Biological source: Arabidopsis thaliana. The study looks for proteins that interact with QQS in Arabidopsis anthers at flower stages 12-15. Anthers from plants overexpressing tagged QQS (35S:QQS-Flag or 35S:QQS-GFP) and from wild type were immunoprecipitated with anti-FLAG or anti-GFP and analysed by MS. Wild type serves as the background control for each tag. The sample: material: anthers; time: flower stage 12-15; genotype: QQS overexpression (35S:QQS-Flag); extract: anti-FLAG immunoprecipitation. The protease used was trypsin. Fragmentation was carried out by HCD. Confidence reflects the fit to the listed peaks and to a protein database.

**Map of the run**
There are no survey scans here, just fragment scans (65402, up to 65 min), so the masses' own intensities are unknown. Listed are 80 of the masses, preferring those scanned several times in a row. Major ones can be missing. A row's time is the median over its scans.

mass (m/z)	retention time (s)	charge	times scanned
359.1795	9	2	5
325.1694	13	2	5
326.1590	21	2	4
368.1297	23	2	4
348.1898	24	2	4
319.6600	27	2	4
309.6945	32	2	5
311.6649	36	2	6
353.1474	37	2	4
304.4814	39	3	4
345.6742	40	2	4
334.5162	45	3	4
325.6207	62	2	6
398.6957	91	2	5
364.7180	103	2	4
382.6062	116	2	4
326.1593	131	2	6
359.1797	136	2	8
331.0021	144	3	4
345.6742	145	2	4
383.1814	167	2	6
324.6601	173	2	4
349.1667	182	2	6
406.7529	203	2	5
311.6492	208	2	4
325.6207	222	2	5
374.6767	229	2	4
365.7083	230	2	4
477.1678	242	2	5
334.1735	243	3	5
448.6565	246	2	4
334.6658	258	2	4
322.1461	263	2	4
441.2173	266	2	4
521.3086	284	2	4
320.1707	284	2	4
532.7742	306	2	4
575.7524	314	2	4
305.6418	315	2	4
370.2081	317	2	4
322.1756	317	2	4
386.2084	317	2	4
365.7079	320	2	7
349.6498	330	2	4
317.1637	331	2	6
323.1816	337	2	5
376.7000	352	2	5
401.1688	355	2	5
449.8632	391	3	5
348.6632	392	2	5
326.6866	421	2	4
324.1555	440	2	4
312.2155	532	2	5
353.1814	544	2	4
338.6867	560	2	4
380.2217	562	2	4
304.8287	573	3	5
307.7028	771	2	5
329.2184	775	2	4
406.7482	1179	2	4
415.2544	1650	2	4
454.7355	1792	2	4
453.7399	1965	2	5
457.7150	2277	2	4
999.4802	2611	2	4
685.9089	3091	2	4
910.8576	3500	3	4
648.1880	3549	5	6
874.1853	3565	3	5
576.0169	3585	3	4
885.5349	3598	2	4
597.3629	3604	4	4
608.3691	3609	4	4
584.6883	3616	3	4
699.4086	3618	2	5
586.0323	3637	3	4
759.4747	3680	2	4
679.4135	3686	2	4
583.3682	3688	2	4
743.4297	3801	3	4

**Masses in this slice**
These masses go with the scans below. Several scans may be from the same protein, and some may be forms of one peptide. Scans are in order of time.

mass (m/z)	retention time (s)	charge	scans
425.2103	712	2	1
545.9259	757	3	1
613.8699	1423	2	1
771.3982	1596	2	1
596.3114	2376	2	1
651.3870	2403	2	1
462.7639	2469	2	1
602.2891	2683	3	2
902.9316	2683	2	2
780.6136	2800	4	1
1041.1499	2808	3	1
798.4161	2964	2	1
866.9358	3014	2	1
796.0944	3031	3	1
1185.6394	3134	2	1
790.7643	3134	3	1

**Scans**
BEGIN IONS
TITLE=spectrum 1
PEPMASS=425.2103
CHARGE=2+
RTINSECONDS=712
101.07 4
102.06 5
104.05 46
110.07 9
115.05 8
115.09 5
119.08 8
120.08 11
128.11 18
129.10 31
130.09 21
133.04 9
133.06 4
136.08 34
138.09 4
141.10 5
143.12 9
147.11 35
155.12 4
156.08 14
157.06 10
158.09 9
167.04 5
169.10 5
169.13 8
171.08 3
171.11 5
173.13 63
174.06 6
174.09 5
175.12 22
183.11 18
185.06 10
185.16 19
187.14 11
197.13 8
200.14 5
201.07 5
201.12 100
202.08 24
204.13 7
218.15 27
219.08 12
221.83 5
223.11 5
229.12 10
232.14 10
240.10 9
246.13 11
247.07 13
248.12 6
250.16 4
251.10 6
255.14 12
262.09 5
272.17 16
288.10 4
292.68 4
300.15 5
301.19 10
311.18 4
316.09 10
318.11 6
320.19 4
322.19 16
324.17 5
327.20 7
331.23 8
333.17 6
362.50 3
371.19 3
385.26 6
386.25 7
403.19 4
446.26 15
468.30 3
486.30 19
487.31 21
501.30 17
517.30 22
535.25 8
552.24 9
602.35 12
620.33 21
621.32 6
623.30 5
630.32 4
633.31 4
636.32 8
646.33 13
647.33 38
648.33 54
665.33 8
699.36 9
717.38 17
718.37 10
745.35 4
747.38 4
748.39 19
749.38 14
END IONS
Interpreted peaks:
- y1 +K, 147.11
- y2 +A, 218.15
- y3 +L, 331.23
- y4 +D, 446.26
- y5 +A, 517.30
- y6 +M, 648.33
- b2 +SN, 202.08
- y1-H2O, 129.10
- y1-NH3, 130.09
- y2-H2O, 200.14
- y2-NH3, 201.12
- y7-NH3, 745.35
- b2-NH3, 185.06
- b3-NH3, 316.09
- a2, 174.09
- int ADL, 300.15
- int MAD, 318.11
- int ADLA, 371.19
- immonium M, 104.05
Top candidate: SNMADLAK
Posterior probability: 0.99
Alternatives: none
From: 3-ketoacyl-CoA thiolase 5, peroxisomal (KAT5, Q570C8)

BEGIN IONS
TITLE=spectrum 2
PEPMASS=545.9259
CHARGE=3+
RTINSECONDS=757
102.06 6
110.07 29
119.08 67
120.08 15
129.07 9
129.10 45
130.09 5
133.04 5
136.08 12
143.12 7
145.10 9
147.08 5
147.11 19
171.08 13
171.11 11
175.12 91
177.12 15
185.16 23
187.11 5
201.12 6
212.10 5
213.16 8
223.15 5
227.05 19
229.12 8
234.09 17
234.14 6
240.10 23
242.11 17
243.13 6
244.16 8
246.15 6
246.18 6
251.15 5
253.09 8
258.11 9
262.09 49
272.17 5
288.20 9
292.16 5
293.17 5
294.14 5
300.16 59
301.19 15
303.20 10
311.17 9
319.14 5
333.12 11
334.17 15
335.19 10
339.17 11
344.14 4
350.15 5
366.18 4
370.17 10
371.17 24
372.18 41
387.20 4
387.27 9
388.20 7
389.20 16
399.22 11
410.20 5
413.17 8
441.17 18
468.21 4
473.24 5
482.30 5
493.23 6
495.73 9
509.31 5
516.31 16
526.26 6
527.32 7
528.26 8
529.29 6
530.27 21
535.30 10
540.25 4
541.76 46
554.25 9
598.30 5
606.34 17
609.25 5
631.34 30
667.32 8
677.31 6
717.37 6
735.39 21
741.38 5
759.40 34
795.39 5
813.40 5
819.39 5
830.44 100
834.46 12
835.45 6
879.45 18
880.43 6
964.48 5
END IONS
Interpreted peaks:
- y1 +R, 175.12
- y4 +SNP, 473.24
- y5 +G, 530.27
- y6 +H, 667.32
- y6 2+, 334.17
- y10 2+, 493.23
- y11 2+ +P, 541.76
- y12 2+ +I, 598.30
- b4, 441.17
- b5 +I, 554.25
- b2-H2O, 171.08
- a4, 413.17
- a5, 526.26
- p-NH3 3+, 540.25
- int PGG, 212.10
- int GGGF, 319.14
- int DHI, 366.18
- immonium H, 110.07
- immonium F, 120.08
Top candidate: STDHIPGGGFHGSNPR
Posterior probability: 0.90
Alternatives: none
From: 3-ketoacyl-CoA thiolase 5, peroxisomal (KAT5, Q570C8)

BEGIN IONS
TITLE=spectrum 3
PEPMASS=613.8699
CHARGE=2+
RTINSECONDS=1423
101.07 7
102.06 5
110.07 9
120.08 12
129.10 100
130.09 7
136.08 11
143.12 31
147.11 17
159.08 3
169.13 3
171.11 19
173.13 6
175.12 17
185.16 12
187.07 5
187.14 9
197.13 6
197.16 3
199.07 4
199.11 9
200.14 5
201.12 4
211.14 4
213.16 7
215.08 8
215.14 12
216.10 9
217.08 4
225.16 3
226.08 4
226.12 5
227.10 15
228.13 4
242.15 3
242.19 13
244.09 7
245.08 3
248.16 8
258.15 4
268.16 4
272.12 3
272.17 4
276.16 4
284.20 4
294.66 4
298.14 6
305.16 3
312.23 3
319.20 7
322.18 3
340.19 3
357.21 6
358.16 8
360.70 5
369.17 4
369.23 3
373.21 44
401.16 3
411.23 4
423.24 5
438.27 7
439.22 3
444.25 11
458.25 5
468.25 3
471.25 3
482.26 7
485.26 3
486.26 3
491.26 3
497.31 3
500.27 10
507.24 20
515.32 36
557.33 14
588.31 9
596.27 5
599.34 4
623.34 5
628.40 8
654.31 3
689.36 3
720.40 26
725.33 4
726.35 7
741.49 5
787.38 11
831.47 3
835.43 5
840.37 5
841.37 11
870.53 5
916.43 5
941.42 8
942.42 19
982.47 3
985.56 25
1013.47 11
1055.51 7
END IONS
Interpreted peaks:
- y1 +K, 147.11
- y2 +T, 248.16
- y3 +A, 319.20
- y5 +PV, 515.32
- y6 +I, 628.40
- y7 +I, 741.49
- y8 +E, 870.53
- y9 +D, 985.56
- y10 2+ +K, 557.33
- b2 +LK, 242.19
- b3 +D, 357.21
- b4 +E, 486.26
- b5 +I, 599.34
- y1-H2O, 129.10
- y1-NH3, 130.09
- y5-H2O, 497.31
- b2-NH3, 225.16
- b3-NH3, 340.19
- b4-H2O, 468.25
- immonium E, 102.06
Top candidate: LKDEIIPVATK
Posterior probability: 0.99
Alternatives: none
From: 3-ketoacyl-CoA thiolase 5, peroxisomal (KAT5, Q570C8)

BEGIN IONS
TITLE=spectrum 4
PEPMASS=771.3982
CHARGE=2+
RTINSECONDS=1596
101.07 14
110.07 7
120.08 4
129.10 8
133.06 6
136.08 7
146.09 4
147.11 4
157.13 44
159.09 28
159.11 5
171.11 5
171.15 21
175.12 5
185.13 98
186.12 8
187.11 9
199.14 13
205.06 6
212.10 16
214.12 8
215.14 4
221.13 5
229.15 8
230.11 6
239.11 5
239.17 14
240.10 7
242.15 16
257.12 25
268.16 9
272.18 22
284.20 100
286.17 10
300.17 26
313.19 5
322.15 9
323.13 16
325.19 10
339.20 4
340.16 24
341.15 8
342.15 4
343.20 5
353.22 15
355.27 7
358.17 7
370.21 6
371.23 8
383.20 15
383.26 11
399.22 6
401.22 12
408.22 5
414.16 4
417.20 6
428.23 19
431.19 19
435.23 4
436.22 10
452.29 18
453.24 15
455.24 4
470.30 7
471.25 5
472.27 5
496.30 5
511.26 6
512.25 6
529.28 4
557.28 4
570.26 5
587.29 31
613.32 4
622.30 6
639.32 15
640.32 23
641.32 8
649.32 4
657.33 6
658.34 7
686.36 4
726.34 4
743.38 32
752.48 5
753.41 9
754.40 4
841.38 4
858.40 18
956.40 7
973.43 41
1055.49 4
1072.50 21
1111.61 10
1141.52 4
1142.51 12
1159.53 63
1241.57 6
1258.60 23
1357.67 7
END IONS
Interpreted peaks:
- y1 +N, 133.06
- y4 +PNS, 431.19
- y5 +R, 587.29
- y6 +V, 686.36
- y7 +G, 743.38
- y8 +D, 858.40
- y9 +D, 973.43
- y10 +V, 1072.50
- y11 +S, 1159.53
- y12 +V, 1258.60
- y13 +V, 1357.67
- b2 +AI, 185.13
- b3 +V, 284.20
- b4 +V, 383.26
- b5 +S, 470.30
- b11, 1111.61
- y4-NH3, 414.16
- y5-NH3, 570.26
- y8-NH3, 841.38
- y9-NH3, 956.40
- y11-H2O, 1141.52
- y11-NH3, 1142.51
- y12-NH3, 1241.57
- b5-H2O, 452.29
- a2, 157.13
- a4, 355.27
- int VS-CO, 159.11
- int VV-CO, 171.15
- int VS, 187.11
- int VV, 199.14
- int PN, 212.10
- int VVS-H2O, 268.16
- int VVS, 286.17
- int RPNS, 455.24
Top candidate: AIVVSVDDGVRPNSN
Posterior probability: 0.99
Alternatives: none
From: 3-ketoacyl-CoA thiolase 5, peroxisomal (KAT5, Q570C8)

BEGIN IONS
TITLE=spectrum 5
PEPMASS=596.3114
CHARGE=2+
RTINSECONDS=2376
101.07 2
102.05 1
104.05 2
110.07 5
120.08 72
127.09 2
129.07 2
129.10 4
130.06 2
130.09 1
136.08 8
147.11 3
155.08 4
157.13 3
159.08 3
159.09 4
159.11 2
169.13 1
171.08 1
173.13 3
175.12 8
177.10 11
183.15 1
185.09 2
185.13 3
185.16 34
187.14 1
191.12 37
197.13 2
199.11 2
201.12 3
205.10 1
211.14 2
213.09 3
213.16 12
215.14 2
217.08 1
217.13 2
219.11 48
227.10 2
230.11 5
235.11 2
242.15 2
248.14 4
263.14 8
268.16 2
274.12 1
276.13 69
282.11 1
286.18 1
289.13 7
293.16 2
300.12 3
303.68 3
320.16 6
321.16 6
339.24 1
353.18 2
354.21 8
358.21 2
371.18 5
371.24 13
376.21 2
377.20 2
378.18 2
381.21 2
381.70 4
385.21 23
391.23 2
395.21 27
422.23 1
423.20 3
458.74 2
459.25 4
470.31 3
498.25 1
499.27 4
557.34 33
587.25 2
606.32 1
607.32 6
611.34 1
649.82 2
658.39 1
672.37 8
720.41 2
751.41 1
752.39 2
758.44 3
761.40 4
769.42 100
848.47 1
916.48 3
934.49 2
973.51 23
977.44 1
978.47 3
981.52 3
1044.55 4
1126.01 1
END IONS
Interpreted peaks:
- y1 +R, 175.12
- y3 +PV, 371.24
- y4 +V, 470.31
- y5 +S, 557.34
- y6 +D, 672.37
- y7 +P, 769.42
- y7 2+, 385.21
- y8 +F, 916.48
- y8 2+, 458.74
- y9 +G, 973.51
- y10 +A, 1044.55
- b2 +FA, 219.11
- b3 +G, 276.13
- b4 +F, 423.20
- y3-NH3, 354.21
- y7-H2O, 751.41
- y7-NH3, 752.39
- y7-H2O 2+, 376.21
- a2, 191.12
- a3, 248.14
- a4, 395.21
- int AG-CO, 101.07
- int AG, 129.07
- int VP-CO, 169.13
- int GF-CO, 177.10
- int PD-CO, 185.09
- int VP, 197.13
- int GF, 205.10
- int PD, 213.09
- int PDS-H2O, 282.11
- int PDS, 300.12
- immonium F, 120.08
Top candidate: FAGFPDSVPVR
Posterior probability: 0.99
Alternatives: none
From: 3-ketoacyl-CoA thiolase 5, peroxisomal (KAT5, Q570C8)

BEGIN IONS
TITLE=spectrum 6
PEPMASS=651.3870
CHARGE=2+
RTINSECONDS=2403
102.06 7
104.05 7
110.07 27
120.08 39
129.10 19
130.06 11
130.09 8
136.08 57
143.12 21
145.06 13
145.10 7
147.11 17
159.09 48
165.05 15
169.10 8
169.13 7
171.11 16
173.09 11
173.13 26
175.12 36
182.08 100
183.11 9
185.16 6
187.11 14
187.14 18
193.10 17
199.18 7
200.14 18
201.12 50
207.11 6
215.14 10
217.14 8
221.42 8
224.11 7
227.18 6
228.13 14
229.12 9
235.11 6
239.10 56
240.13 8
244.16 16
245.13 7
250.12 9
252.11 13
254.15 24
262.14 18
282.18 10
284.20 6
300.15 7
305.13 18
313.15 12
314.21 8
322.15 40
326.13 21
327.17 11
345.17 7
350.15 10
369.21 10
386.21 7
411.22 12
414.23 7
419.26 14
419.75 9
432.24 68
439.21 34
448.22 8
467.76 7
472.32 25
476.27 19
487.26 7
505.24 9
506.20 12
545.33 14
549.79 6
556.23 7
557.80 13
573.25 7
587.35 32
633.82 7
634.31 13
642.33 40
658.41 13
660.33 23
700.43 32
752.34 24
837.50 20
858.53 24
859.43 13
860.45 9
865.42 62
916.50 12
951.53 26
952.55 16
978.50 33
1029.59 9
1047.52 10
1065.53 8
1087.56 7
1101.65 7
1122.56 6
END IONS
Interpreted peaks:
- y1 +K, 147.11
- y4 +PTS, 432.24
- y5 +I, 545.33
- y6 +I, 658.41
- y8 +SL, 858.53
- y11 +GSV, 1101.65
- b2 +LS, 201.12
- b4 +GS, 345.17
- y1-H2O, 129.10
- y1-NH3, 130.09
- y4-H2O, 414.23
- b2-H2O, 183.11
- b3-H2O, 240.13
- b4-H2O, 327.17
- a2, 173.13
Top candidate: LSGSVSLIIPTSK
Posterior probability: 0.99
Alternatives: none
From: Vacuolar protein-sorting-associated protein 33 homolog (VPS33, Q94KJ7)
Likely co-fragmented peptide: WYNHIDALLR, 2+, precursor 650.84. Ions: y1 175.12, b2 350.15, y4 472.32, y5 587.35, y6 700.43, y8 951.53

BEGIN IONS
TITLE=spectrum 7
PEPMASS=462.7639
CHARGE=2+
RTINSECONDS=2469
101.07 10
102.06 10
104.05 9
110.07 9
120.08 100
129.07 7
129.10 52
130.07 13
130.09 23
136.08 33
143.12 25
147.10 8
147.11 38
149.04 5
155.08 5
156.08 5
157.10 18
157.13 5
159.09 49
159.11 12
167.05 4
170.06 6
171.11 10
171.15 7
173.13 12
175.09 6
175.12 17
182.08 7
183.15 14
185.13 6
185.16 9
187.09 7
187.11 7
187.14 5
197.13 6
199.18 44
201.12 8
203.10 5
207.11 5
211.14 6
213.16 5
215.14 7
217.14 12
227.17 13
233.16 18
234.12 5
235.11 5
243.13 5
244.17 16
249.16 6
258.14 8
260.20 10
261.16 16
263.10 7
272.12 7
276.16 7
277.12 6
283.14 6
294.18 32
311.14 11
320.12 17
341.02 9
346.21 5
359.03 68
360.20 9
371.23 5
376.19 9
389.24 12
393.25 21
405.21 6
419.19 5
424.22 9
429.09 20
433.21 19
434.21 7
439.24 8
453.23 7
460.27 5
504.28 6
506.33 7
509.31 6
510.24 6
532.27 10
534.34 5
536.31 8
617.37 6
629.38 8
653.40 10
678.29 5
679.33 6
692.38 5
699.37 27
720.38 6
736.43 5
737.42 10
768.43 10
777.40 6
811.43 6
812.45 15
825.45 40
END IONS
Interpreted peaks:
- y1 +K, 147.11
- y2 +F, 294.18
- y3 +V, 393.25
- y4 +I, 506.33
- y5 +F, 653.40
- y6 +D, 768.43
- y7 +G, 825.45
- b2 +VG, 157.10
- b3 +D, 272.12
- b4 +F, 419.19
- b5 +I, 532.27
- y1-NH3, 130.09
- a2, 129.10
- a5, 504.28
- int GDF, 320.12
- int DFI, 376.19
- int GDFI, 433.21
- immonium F, 120.08
Top candidate: VGDFIVFK
Posterior probability: 0.99
Alternatives: none
From: Early nodulin-like protein 15 (ENODL15, Q9SZ51)

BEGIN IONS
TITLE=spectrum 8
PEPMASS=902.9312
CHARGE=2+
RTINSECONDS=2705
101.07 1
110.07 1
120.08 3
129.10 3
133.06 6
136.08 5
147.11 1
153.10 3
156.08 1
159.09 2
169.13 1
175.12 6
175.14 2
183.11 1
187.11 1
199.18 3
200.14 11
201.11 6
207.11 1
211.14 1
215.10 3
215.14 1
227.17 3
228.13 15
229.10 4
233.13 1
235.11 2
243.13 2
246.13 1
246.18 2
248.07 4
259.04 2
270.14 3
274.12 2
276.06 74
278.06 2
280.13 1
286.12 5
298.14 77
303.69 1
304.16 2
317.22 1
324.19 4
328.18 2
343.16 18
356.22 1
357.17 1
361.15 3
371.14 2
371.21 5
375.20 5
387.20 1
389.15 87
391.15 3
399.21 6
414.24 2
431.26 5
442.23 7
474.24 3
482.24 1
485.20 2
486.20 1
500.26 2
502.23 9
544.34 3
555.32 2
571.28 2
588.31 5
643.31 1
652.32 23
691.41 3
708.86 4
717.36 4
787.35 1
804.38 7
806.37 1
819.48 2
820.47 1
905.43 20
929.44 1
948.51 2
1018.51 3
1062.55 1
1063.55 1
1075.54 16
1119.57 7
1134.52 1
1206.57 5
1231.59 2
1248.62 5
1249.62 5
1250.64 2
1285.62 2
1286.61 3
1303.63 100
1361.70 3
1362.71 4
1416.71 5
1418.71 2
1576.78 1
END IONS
Interpreted peaks:
- y1 +R, 175.12
- y2 +E, 304.16
- y3 +A, 375.20
- y5 +NV, 588.31
- y7 +SE, 804.38
- y8 +T, 905.43
- y9 +I, 1018.51
- y10 +G, 1075.54
- y11 +M, 1206.57
- y12 +P, 1303.63
- y12 2+, 652.32
- y13 +L, 1416.71
- y13 2+, 708.86
- b2 +DC[+57.0215], 276.06
- b3 +L, 389.15
- b4 +L, 502.23
- b7 +PMG, 787.35
- y5-NH3, 571.28
- y12-H2O, 1285.62
- y12-H2O 2+, 643.31
- b3-H2O, 371.14
- a2, 248.07
- a3, 361.15
- a4, 474.24
- int LL-CO, 199.18
- int PM-CO, 201.11
- int LP, 211.14
- int IT, 215.14
- int LL, 227.17
- int PM, 229.10
- int C[+57.0215]L-CO, 246.13
- int C[+57.0215]L, 274.12
- int PMG, 286.12
- int ENV, 343.16
- int C[+57.0215]LL, 387.20
- int LPMG, 399.21
- int PMGIT, 500.26
- y12-H2O isotope, 1286.61
Top candidate: DC[+57.0215]LLPMGITSENVAER
Posterior probability: 0.99
Alternatives: none
From: 3-ketoacyl-CoA thiolase 5, peroxisomal (KAT5, Q570C8)

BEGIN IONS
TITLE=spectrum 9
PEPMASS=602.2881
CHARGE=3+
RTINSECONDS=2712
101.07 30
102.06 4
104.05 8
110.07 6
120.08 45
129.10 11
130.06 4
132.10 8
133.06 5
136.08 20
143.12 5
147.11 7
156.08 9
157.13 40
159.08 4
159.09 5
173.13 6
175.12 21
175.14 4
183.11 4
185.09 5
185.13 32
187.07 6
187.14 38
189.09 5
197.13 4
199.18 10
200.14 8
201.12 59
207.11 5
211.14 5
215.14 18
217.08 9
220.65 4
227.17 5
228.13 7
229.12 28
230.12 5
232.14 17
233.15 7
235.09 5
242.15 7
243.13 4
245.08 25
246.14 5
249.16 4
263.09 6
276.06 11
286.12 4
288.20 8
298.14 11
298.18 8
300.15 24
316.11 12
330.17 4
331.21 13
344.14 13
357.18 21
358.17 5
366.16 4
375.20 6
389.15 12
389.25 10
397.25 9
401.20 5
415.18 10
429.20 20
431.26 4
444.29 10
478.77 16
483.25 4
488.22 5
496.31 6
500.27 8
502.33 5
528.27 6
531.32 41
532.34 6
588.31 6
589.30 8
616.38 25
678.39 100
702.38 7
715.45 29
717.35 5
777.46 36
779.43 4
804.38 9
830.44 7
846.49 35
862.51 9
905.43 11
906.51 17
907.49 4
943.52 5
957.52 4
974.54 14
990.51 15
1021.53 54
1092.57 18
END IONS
Same neutral mass as scan 8, in a different charge state and at about the same time. Shared peaks include that scan's b2, b3, y1, y3, y5, y7 and y8.
Interpreted peaks:
- y1 +R, 175.12
- y3 +AE, 375.20
- y5 +NV, 588.31
- y6 +E, 717.35
- y7 +S, 804.38
- y8 +T, 905.43
- b2 +DC[+57.0215], 276.06
- b3 +L, 389.15
- y3-NH3, 358.17
- immonium E, 102.06
- immonium M, 104.05
Top candidate: DC[+57.0215]LLPMGITSENVAER
Posterior probability: 0.90
Alternatives: none
From: 3-ketoacyl-CoA thiolase 5, peroxisomal (KAT5, Q570C8)

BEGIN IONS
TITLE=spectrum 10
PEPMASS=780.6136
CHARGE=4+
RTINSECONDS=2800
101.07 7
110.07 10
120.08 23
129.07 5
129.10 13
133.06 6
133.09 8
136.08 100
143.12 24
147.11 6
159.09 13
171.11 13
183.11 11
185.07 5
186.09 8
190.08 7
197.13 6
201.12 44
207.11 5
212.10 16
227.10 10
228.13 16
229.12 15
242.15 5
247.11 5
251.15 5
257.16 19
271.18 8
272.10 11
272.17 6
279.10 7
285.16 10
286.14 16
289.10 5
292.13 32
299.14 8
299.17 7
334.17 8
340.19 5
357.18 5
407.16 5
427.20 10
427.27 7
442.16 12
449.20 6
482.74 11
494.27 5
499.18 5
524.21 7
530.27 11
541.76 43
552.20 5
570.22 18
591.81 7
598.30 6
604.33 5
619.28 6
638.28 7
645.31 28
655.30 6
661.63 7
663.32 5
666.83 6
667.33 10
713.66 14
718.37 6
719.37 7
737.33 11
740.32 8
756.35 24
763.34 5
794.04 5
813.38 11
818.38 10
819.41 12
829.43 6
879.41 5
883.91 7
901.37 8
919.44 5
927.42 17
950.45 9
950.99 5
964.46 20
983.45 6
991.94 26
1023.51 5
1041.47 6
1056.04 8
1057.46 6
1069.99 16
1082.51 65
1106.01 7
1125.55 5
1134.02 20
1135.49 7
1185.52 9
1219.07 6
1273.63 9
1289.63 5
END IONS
Relative to scan 2, this peptide measures about 1483.67 Da heavier. Shared peaks include scan 2's y5, y6, y6 2+, y11 2+ and y12 2+.
Interpreted peaks:
- y2 +PR, 272.17
- y5 +GSN, 530.27
- y6 +H, 667.33
- y6 2+, 334.17
- y11, 1082.51
- y11 2+, 541.76
- y12 2+ +I, 598.30
- y13 2+ +H, 666.83
- y16 2+ +STD, 818.38
- y17 2+ +M, 883.91
- y18 2+ +S, 927.42
- y19 2+ +E, 991.94
- y19 3+, 661.63
- y20 2+ +V, 1041.47
- y21 2+ +G, 1069.99
- y21 3+, 713.66
- y22 3+ +A, 737.33
- y23 2+ +G, 1134.02
- y23 3+, 756.35
- y24 3+ +I, 794.04
- y25 2+ +G, 1219.07
- b2 +AG, 129.07
- b3 +Y, 292.13
- b5 +YD, 570.22
- b7 +IG, 740.32
- a2, 101.07
- int IG-CO, 143.12
- int IG, 171.11
- int GAG, 186.09
- int DI-CO, 201.12
- int NP, 212.10
- int GIG, 228.13
- int DI, 229.12
- int IGA, 242.15
- int HI, 251.15
- int YD, 279.10
- int GAGV, 285.16
- int DIG, 286.14
- int AGVE, 357.18
- int YYD, 442.16
- int YDIG, 449.20
- int GYYD, 499.18
- immonium H, 110.07
- immonium F, 120.08
- immonium Y, 136.08
Top candidate: AGYYDIGIGAGVESMSTDHIPGGGFHGSNPR
Posterior probability: 0.99
Alternatives: none
From: 3-ketoacyl-CoA thiolase 5, peroxisomal (KAT5, Q570C8)

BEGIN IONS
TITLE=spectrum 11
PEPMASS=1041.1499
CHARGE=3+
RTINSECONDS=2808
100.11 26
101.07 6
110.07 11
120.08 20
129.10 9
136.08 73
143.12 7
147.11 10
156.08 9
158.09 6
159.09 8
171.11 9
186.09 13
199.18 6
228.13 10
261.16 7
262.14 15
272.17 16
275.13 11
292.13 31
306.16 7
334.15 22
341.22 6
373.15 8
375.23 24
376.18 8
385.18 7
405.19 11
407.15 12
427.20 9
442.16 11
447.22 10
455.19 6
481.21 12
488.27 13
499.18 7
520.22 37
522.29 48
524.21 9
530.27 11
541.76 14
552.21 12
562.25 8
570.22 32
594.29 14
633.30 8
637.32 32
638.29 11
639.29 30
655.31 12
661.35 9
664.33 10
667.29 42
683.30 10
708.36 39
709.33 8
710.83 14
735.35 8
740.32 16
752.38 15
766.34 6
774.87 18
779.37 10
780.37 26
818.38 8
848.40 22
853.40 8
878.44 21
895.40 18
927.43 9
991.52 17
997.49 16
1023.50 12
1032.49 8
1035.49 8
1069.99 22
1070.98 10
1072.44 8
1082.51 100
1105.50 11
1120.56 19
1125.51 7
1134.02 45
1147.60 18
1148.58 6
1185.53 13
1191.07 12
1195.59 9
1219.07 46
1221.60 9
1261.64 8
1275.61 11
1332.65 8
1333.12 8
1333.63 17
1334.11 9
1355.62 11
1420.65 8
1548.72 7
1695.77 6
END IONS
Interpreted peaks:
- y2 +PR, 272.17
- y5 +GSN, 530.27
- y11, 1082.51
- y11 2+, 541.76
- y12 +I, 1195.59
- y13 +H, 1332.65
- y15 +TD, 1548.72
- y15 2+, 774.87
- y16 2+ +S, 818.38
- y18 2+ +SM, 927.43
- y21 2+ +GVE, 1069.99
- y22 2+ +A, 1105.50
- y23 2+ +G, 1134.02
- y25 2+ +GI, 1219.07
- y26 2+ +I, 1275.61
- y27 2+ +D, 1333.12
- b3 +AGY, 292.13
- b4 +Y, 455.19
- b5 +D, 570.22
- b6 +I, 683.30
- b7 +G, 740.32
- b8 +I, 853.40
- y1-NH3, 158.09
- y15-NH3 2+, 766.34
- y23-NH3 2+, 1125.51
- b5-H2O, 552.21
- a2, 101.07
- a4, 427.20
- a6, 655.31
- int GAG, 186.09
- int GIG, 228.13
- int IGIG, 341.22
- int YYD, 442.16
- int GYYD, 499.18
- immonium H, 110.07
- immonium F, 120.08
- immonium Y, 136.08
- y27 2+ isotope, 1333.63
Top candidate: AGYYDIGIGAGVESMSTDHIPGGGFHGSNPR at M+2
Posterior probability: 0.99
Alternatives: none
From: 3-ketoacyl-CoA thiolase 5, peroxisomal (KAT5, Q570C8)

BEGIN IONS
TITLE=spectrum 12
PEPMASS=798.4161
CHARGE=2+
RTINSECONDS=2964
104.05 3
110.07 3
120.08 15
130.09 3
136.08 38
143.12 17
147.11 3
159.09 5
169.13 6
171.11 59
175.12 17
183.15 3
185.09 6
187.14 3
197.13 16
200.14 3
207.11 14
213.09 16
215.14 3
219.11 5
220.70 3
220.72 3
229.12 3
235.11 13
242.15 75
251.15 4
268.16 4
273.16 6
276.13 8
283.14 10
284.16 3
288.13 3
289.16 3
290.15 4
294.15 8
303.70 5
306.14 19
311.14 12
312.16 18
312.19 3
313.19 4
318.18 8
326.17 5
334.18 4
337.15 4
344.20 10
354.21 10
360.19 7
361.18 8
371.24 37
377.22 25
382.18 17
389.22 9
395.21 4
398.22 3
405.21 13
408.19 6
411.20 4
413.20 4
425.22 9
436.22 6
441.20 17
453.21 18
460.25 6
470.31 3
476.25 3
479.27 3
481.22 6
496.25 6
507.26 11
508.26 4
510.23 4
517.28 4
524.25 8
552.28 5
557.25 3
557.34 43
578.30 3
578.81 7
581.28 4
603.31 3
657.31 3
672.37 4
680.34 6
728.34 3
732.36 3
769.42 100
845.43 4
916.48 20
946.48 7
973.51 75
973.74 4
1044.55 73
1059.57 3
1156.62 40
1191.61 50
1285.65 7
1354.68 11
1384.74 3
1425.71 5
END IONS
Relative to scan 5, this peptide measures about 404.21 Da heavier. The peaks in common include scan 5's y3, y4, y5, y6, y7, y8, y9 and y10. Shifted by that mass: that scan's b3 to 680.34 (b7 here).
Interpreted peaks:
- y1 +R, 175.12
- y3 +PV, 371.24
- y4 +V, 470.31
- y5 +S, 557.34
- y6 +D, 672.37
- y7 +P, 769.42
- y8 +F, 916.48
- y9 +G, 973.51
- y10 +A, 1044.55
- y11 +F, 1191.61
- y12 +Y, 1354.68
- y13 +A, 1425.71
- b2 +VA, 171.11
- b3 +A, 242.15
- b4 +Y, 405.21
- b5 +F, 552.28
- b7 +AG, 680.34
- y3-NH3, 354.21
- a2, 143.12
- a4, 377.22
- int VP-CO, 169.13
- int PD-CO, 185.09
- int VP, 197.13
- int AY-CO, 207.11
- int PD, 213.09
- int FA, 219.11
- int AY, 235.11
- int FAG, 276.13
- int YF-CO, 283.14
- int SVP, 284.16
- int AAY, 306.14
- int YF, 311.14
- int AYF, 382.18
- int AAYF, 453.21
- immonium F, 120.08
- immonium Y, 136.08
Top candidate: VAAYFAGFPDSVPVR
Posterior probability: 0.99
Alternatives: none
From: 3-ketoacyl-CoA thiolase 5, peroxisomal (KAT5, Q570C8)

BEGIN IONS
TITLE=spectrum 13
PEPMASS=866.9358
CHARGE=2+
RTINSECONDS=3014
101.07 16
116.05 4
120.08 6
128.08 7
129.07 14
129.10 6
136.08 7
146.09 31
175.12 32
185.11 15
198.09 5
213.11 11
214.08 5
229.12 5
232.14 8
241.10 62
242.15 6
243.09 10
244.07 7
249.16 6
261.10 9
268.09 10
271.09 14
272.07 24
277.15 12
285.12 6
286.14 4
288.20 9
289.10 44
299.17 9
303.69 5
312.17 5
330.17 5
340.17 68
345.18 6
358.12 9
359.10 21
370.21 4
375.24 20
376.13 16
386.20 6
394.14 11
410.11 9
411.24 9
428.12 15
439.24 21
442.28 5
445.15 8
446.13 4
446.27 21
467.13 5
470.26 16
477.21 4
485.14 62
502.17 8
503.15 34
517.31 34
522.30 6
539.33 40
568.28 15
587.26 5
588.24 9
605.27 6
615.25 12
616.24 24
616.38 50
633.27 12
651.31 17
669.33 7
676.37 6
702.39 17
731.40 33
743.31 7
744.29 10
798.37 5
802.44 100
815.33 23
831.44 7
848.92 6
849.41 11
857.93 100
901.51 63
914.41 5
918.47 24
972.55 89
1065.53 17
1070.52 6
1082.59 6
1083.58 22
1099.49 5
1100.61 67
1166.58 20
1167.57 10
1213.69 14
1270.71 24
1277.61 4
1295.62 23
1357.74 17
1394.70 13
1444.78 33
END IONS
Interpreted peaks:
- y1 +R, 175.12
- y2 +I, 288.20
- y3 +S, 375.24
- y4 +A, 446.27
- y5 +A, 517.31
- y6 +V, 616.38
- y7 +D, 731.40
- y8 +A, 802.44
- y9 +V, 901.51
- y10 +A, 972.55
- y11 +Q, 1100.61
- y12 +L, 1213.69
- y13 +G, 1270.71
- y14 +S, 1357.74
- y15 +S, 1444.78
- b2 +QC[+57.0215], 289.10
- b3 +S, 376.13
- b6 +SGL, 633.27
- y11-H2O, 1082.59
- y11-NH3, 1083.58
- b2-H2O, 271.09
- b2-NH3, 272.07
- b3-H2O, 358.12
- b3-NH3, 359.10
- b4-H2O, 445.15
- b4-NH3, 446.13
- b5-H2O, 502.17
- b5-NH3, 503.15
- b6-NH3, 616.24
- b7-H2O, 743.31
- b7-NH3, 744.29
- b8-NH3, 815.33
- b9-NH3, 914.41
- b11-H2O, 1099.49
- a1, 101.07
- a2, 261.10
- a6, 605.27
- p-H2O 2+, 857.93
- int LQ, 242.15
- int VAD, 286.14
- int GLQ, 299.17
- int SSGL, 345.18
- int GLQA, 370.21
- int SGLQ, 386.20
Top candidate: QC[+57.0215]SSGLQAVADVAASIR
Posterior probability: 0.99
Alternatives: none
From: 3-ketoacyl-CoA thiolase 5, peroxisomal (KAT5, Q570C8)

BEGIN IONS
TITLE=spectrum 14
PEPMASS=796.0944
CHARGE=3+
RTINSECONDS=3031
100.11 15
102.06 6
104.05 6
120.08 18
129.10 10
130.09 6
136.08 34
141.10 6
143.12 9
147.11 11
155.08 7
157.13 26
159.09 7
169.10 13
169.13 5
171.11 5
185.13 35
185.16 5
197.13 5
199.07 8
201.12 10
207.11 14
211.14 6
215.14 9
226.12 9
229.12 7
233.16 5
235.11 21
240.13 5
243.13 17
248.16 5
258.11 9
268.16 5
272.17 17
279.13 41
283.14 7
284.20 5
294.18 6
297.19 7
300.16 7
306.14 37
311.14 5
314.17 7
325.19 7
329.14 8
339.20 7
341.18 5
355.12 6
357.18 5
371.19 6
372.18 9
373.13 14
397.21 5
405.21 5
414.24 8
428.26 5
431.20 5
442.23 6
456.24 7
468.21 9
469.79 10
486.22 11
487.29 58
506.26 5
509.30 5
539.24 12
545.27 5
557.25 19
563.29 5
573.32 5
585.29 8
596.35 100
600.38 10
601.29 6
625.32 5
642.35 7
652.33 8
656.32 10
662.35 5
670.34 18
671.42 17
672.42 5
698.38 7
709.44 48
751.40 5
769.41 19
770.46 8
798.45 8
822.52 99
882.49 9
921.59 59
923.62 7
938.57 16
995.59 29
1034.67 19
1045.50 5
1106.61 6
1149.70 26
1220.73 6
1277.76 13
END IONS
Interpreted peaks:
- y1 +K, 147.11
- y2 +T, 248.16
- y5 +PAA, 487.29
- y6 +I, 600.38
- y10, 938.57
- y10 2+, 469.79
- y11 +G, 995.59
- y17 2+, 798.45
- b2 +SF, 235.11
- b3 +A, 306.14
- b4 +V, 405.21
- b5 +T, 506.26
- b6 +G, 563.29
- b7 +V, 662.35
- y1-H2O, 129.10
- y1-NH3, 130.09
- b6-H2O, 545.27
- a2, 207.11
- int GPA, 226.12
- int PAA, 240.13
- int IGP, 268.16
- int VAI, 284.20
- int GIGP, 325.19
- int IGPA, 339.20
- int PAAT, 341.18
- int PSVM[+15.9949], 431.20
- immonium E, 102.06
- immonium M, 104.05
- immonium F, 120.08
Top candidate: SFAVTGVEPSVM[+15.9949]GIGPAVAIPAATK
Posterior probability: 0.99
Alternatives: none
From: 3-ketoacyl-CoA thiolase 5, peroxisomal (KAT5, Q570C8)
Likely co-fragmented peptide: ALEGADLVIIPAGVPR, 2+, precursor 795.97. Ions: b2 185.13, y2 272.17, b3 314.17, b4 371.19, b6 557.25, y6 596.35, b7 670.34, y7 709.44, b8 769.41, y8 822.52, b9 882.49, y9 921.59, y10 1034.67, y11 1149.70, y12 1220.73, y13 1277.76

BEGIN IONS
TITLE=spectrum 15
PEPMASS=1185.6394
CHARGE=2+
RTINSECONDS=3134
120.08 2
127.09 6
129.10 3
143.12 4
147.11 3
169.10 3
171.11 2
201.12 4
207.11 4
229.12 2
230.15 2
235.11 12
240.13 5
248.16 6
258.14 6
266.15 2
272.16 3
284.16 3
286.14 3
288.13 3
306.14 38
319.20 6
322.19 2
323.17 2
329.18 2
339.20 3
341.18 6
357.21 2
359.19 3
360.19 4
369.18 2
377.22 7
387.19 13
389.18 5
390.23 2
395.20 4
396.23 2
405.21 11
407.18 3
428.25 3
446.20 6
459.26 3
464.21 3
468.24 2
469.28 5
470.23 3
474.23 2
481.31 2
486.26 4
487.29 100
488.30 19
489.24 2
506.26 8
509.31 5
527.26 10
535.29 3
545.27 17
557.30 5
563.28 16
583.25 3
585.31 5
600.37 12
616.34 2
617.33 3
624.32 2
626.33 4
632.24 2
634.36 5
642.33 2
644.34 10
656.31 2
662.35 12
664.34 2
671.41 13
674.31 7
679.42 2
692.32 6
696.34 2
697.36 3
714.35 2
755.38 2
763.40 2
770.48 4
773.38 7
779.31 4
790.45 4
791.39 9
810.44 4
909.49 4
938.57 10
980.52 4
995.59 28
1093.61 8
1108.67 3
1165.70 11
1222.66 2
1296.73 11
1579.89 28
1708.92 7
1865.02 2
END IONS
Compared with scan 14, the neutral mass is about 16.00 Da lighter. The peaks in common include that scan's b6, b7, y1, y2, y5, y6, y10 and y11. Moved by the same mass, divided by the ion's charge: scan 14's y17 2+ to 790.45.
Interpreted peaks:
- y1 +K, 147.11
- y2 +T, 248.16
- y3 +A, 319.20
- y4 +A, 390.23
- y5 +P, 487.29
- y6 +I, 600.37
- y7 +A, 671.41
- y8 +V, 770.48
- y10 +PA, 938.57
- y11 +G, 995.59
- y12 +I, 1108.67
- y13 +G, 1165.70
- y14 +M, 1296.73
- y17 +PSV, 1579.89
- y17 2+, 790.45
- y18 +E, 1708.92
- y20 +GV, 1865.02
- b2 +SF, 235.11
- b3 +A, 306.14
- b4 +V, 405.21
- b5 +T, 506.26
- b6 +G, 563.28
- b7 +V, 662.35
- b8 +E, 791.39
- y1-H2O, 129.10
- y2-H2O, 230.15
- y5-H2O, 469.28
- b3-H2O, 288.13
- b6-H2O, 545.27
- b7-H2O, 644.34
- b8-H2O, 773.38
- a2, 207.11
- a4, 377.22
- a6, 535.29
- a7, 634.36
- a8, 763.40
- int AV-CO, 143.12
- int PA, 169.10
- int AV, 171.11
- int VT, 201.12
- int VE, 229.12
- int PAA, 240.13
- int VTG, 258.14
- int PSV-H2O, 266.15
- int AVT, 272.16
- int PSV, 284.16
- int GVE, 286.14
- int AVTG, 329.18
- int IGPA, 339.20
- int PAAT, 341.18
- int VTGV, 357.21
- int TGVE, 387.19
- int PSVMGI, 585.31
- immonium F, 120.08
Top candidate: SFAVTGVEPSVMGIGPAVAIPAATK
Posterior probability: 0.99
Alternatives: none
From: 3-ketoacyl-CoA thiolase 5, peroxisomal (KAT5, Q570C8)

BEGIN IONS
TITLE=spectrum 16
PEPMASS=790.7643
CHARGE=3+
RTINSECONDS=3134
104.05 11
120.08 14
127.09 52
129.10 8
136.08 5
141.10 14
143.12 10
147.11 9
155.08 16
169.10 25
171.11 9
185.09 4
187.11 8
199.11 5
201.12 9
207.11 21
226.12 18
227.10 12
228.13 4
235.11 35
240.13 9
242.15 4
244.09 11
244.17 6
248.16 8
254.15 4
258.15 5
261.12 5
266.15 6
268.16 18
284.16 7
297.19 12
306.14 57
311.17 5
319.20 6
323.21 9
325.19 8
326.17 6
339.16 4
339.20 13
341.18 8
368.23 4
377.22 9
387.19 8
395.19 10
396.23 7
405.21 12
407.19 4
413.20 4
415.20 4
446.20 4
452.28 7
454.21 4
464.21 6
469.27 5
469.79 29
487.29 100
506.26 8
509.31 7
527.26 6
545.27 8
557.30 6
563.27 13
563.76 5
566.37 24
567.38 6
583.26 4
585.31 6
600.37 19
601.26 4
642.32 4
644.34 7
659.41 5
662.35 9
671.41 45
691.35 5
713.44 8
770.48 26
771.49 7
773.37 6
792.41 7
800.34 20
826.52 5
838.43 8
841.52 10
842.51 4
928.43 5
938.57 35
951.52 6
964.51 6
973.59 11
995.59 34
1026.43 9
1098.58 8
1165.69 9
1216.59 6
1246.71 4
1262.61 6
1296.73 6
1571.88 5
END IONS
The same neutral mass as scan 15, at another charge and at about the same time. The peaks in common include that scan's y5, y6, y7, y8, y10, y11, y13 and y14.
Interpreted peaks:
- y1 +K, 147.11
- y2 +T, 248.16
- y3 +A, 319.20
- y5 +PA, 487.29
- y6 +I, 600.37
- y7 +A, 671.41
- y8 +V, 770.48
- y10 +PA, 938.57
- y10 2+, 469.79
- y11 +G, 995.59
- y13 +GI, 1165.69
- y14 +M, 1296.73
- b2 +SF, 235.11
- b3 +A, 306.14
- b4 +V, 405.21
- b5 +T, 506.26
- b7 +GV, 662.35
- b13, 1262.61
- y1-H2O, 129.10
- y4-NH3 2+, 187.11
- y5-H2O, 469.27
- b6-H2O, 545.27
- b7-H2O, 644.34
- a2, 207.11
- int GP-CO, 127.09
- int PA-CO, 141.10
- int AV-CO, 143.12
- int GP, 155.08
- int PA, 169.10
- int AV, 171.11
- int PS, 185.09
- int EP-CO, 199.11
- int VT, 201.12
- int GPA, 226.12
- int EP, 227.10
- int GIG, 228.13
- int PAA, 240.13
- int AVA, 242.15
- int VTG, 258.15
- int PSV-H2O, 266.15
- int IGP, 268.16
- int PSV, 284.16
- int GIGP, 325.19
- int IGPA, 339.20
- int PAAT, 341.18
- int TGVE, 387.19
- int VEPS, 413.20
- int PSVM, 415.20
- int PAVAI, 452.28
- int PSVMGI, 585.31
- immonium M, 104.05
- immonium F, 120.08
Top candidate: SFAVTGVEPSVMGIGPAVAIPAATK
Posterior probability: 0.99
Alternatives: none
From: 3-ketoacyl-CoA thiolase 5, peroxisomal (KAT5, Q570C8)

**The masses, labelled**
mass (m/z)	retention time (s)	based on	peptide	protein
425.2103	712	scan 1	SNMADLAK	KAT5
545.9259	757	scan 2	STDHIPGGGFHGSNPR	KAT5
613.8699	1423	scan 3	LKDEIIPVATK	KAT5
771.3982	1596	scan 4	AIVVSVDDGVRPNSN	KAT5
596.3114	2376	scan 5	FAGFPDSVPVR	KAT5
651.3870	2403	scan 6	LSGSVSLIIPTSK	VPS33
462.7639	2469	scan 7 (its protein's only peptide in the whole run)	VGDFIVFK	ENODL15 (rests on one peptide)
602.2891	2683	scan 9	DC[+57.0215]LLPMGITSENVAER	KAT5
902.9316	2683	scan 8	DC[+57.0215]LLPMGITSENVAER	KAT5
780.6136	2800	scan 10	AGYYDIGIGAGVESMSTDHIPGGGFHGSNPR	KAT5
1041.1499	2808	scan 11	AGYYDIGIGAGVESMSTDHIPGGGFHGSNPR at M+2	KAT5
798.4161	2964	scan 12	VAAYFAGFPDSVPVR	KAT5
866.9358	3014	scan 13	QC[+57.0215]SSGLQAVADVAASIR	KAT5
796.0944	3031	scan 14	SFAVTGVEPSVM[+15.9949]GIGPAVAIPAATK	KAT5
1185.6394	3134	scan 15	SFAVTGVEPSVMGIGPAVAIPAATK	KAT5
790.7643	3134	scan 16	SFAVTGVEPSVMGIGPAVAIPAATK	KAT5

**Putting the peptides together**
- Scans 1, 2, 3, 4, 5, 8, 9, 10, 11, 12, 13, 14, 15 and 16: 10 peptides of 3-ketoacyl-CoA thiolase 5, peroxisomal (KAT5, Q570C8). These scans cover residues 117-131, 136-183, 192-207, 235-245, 256-276 and 323-347 of its 457 residues.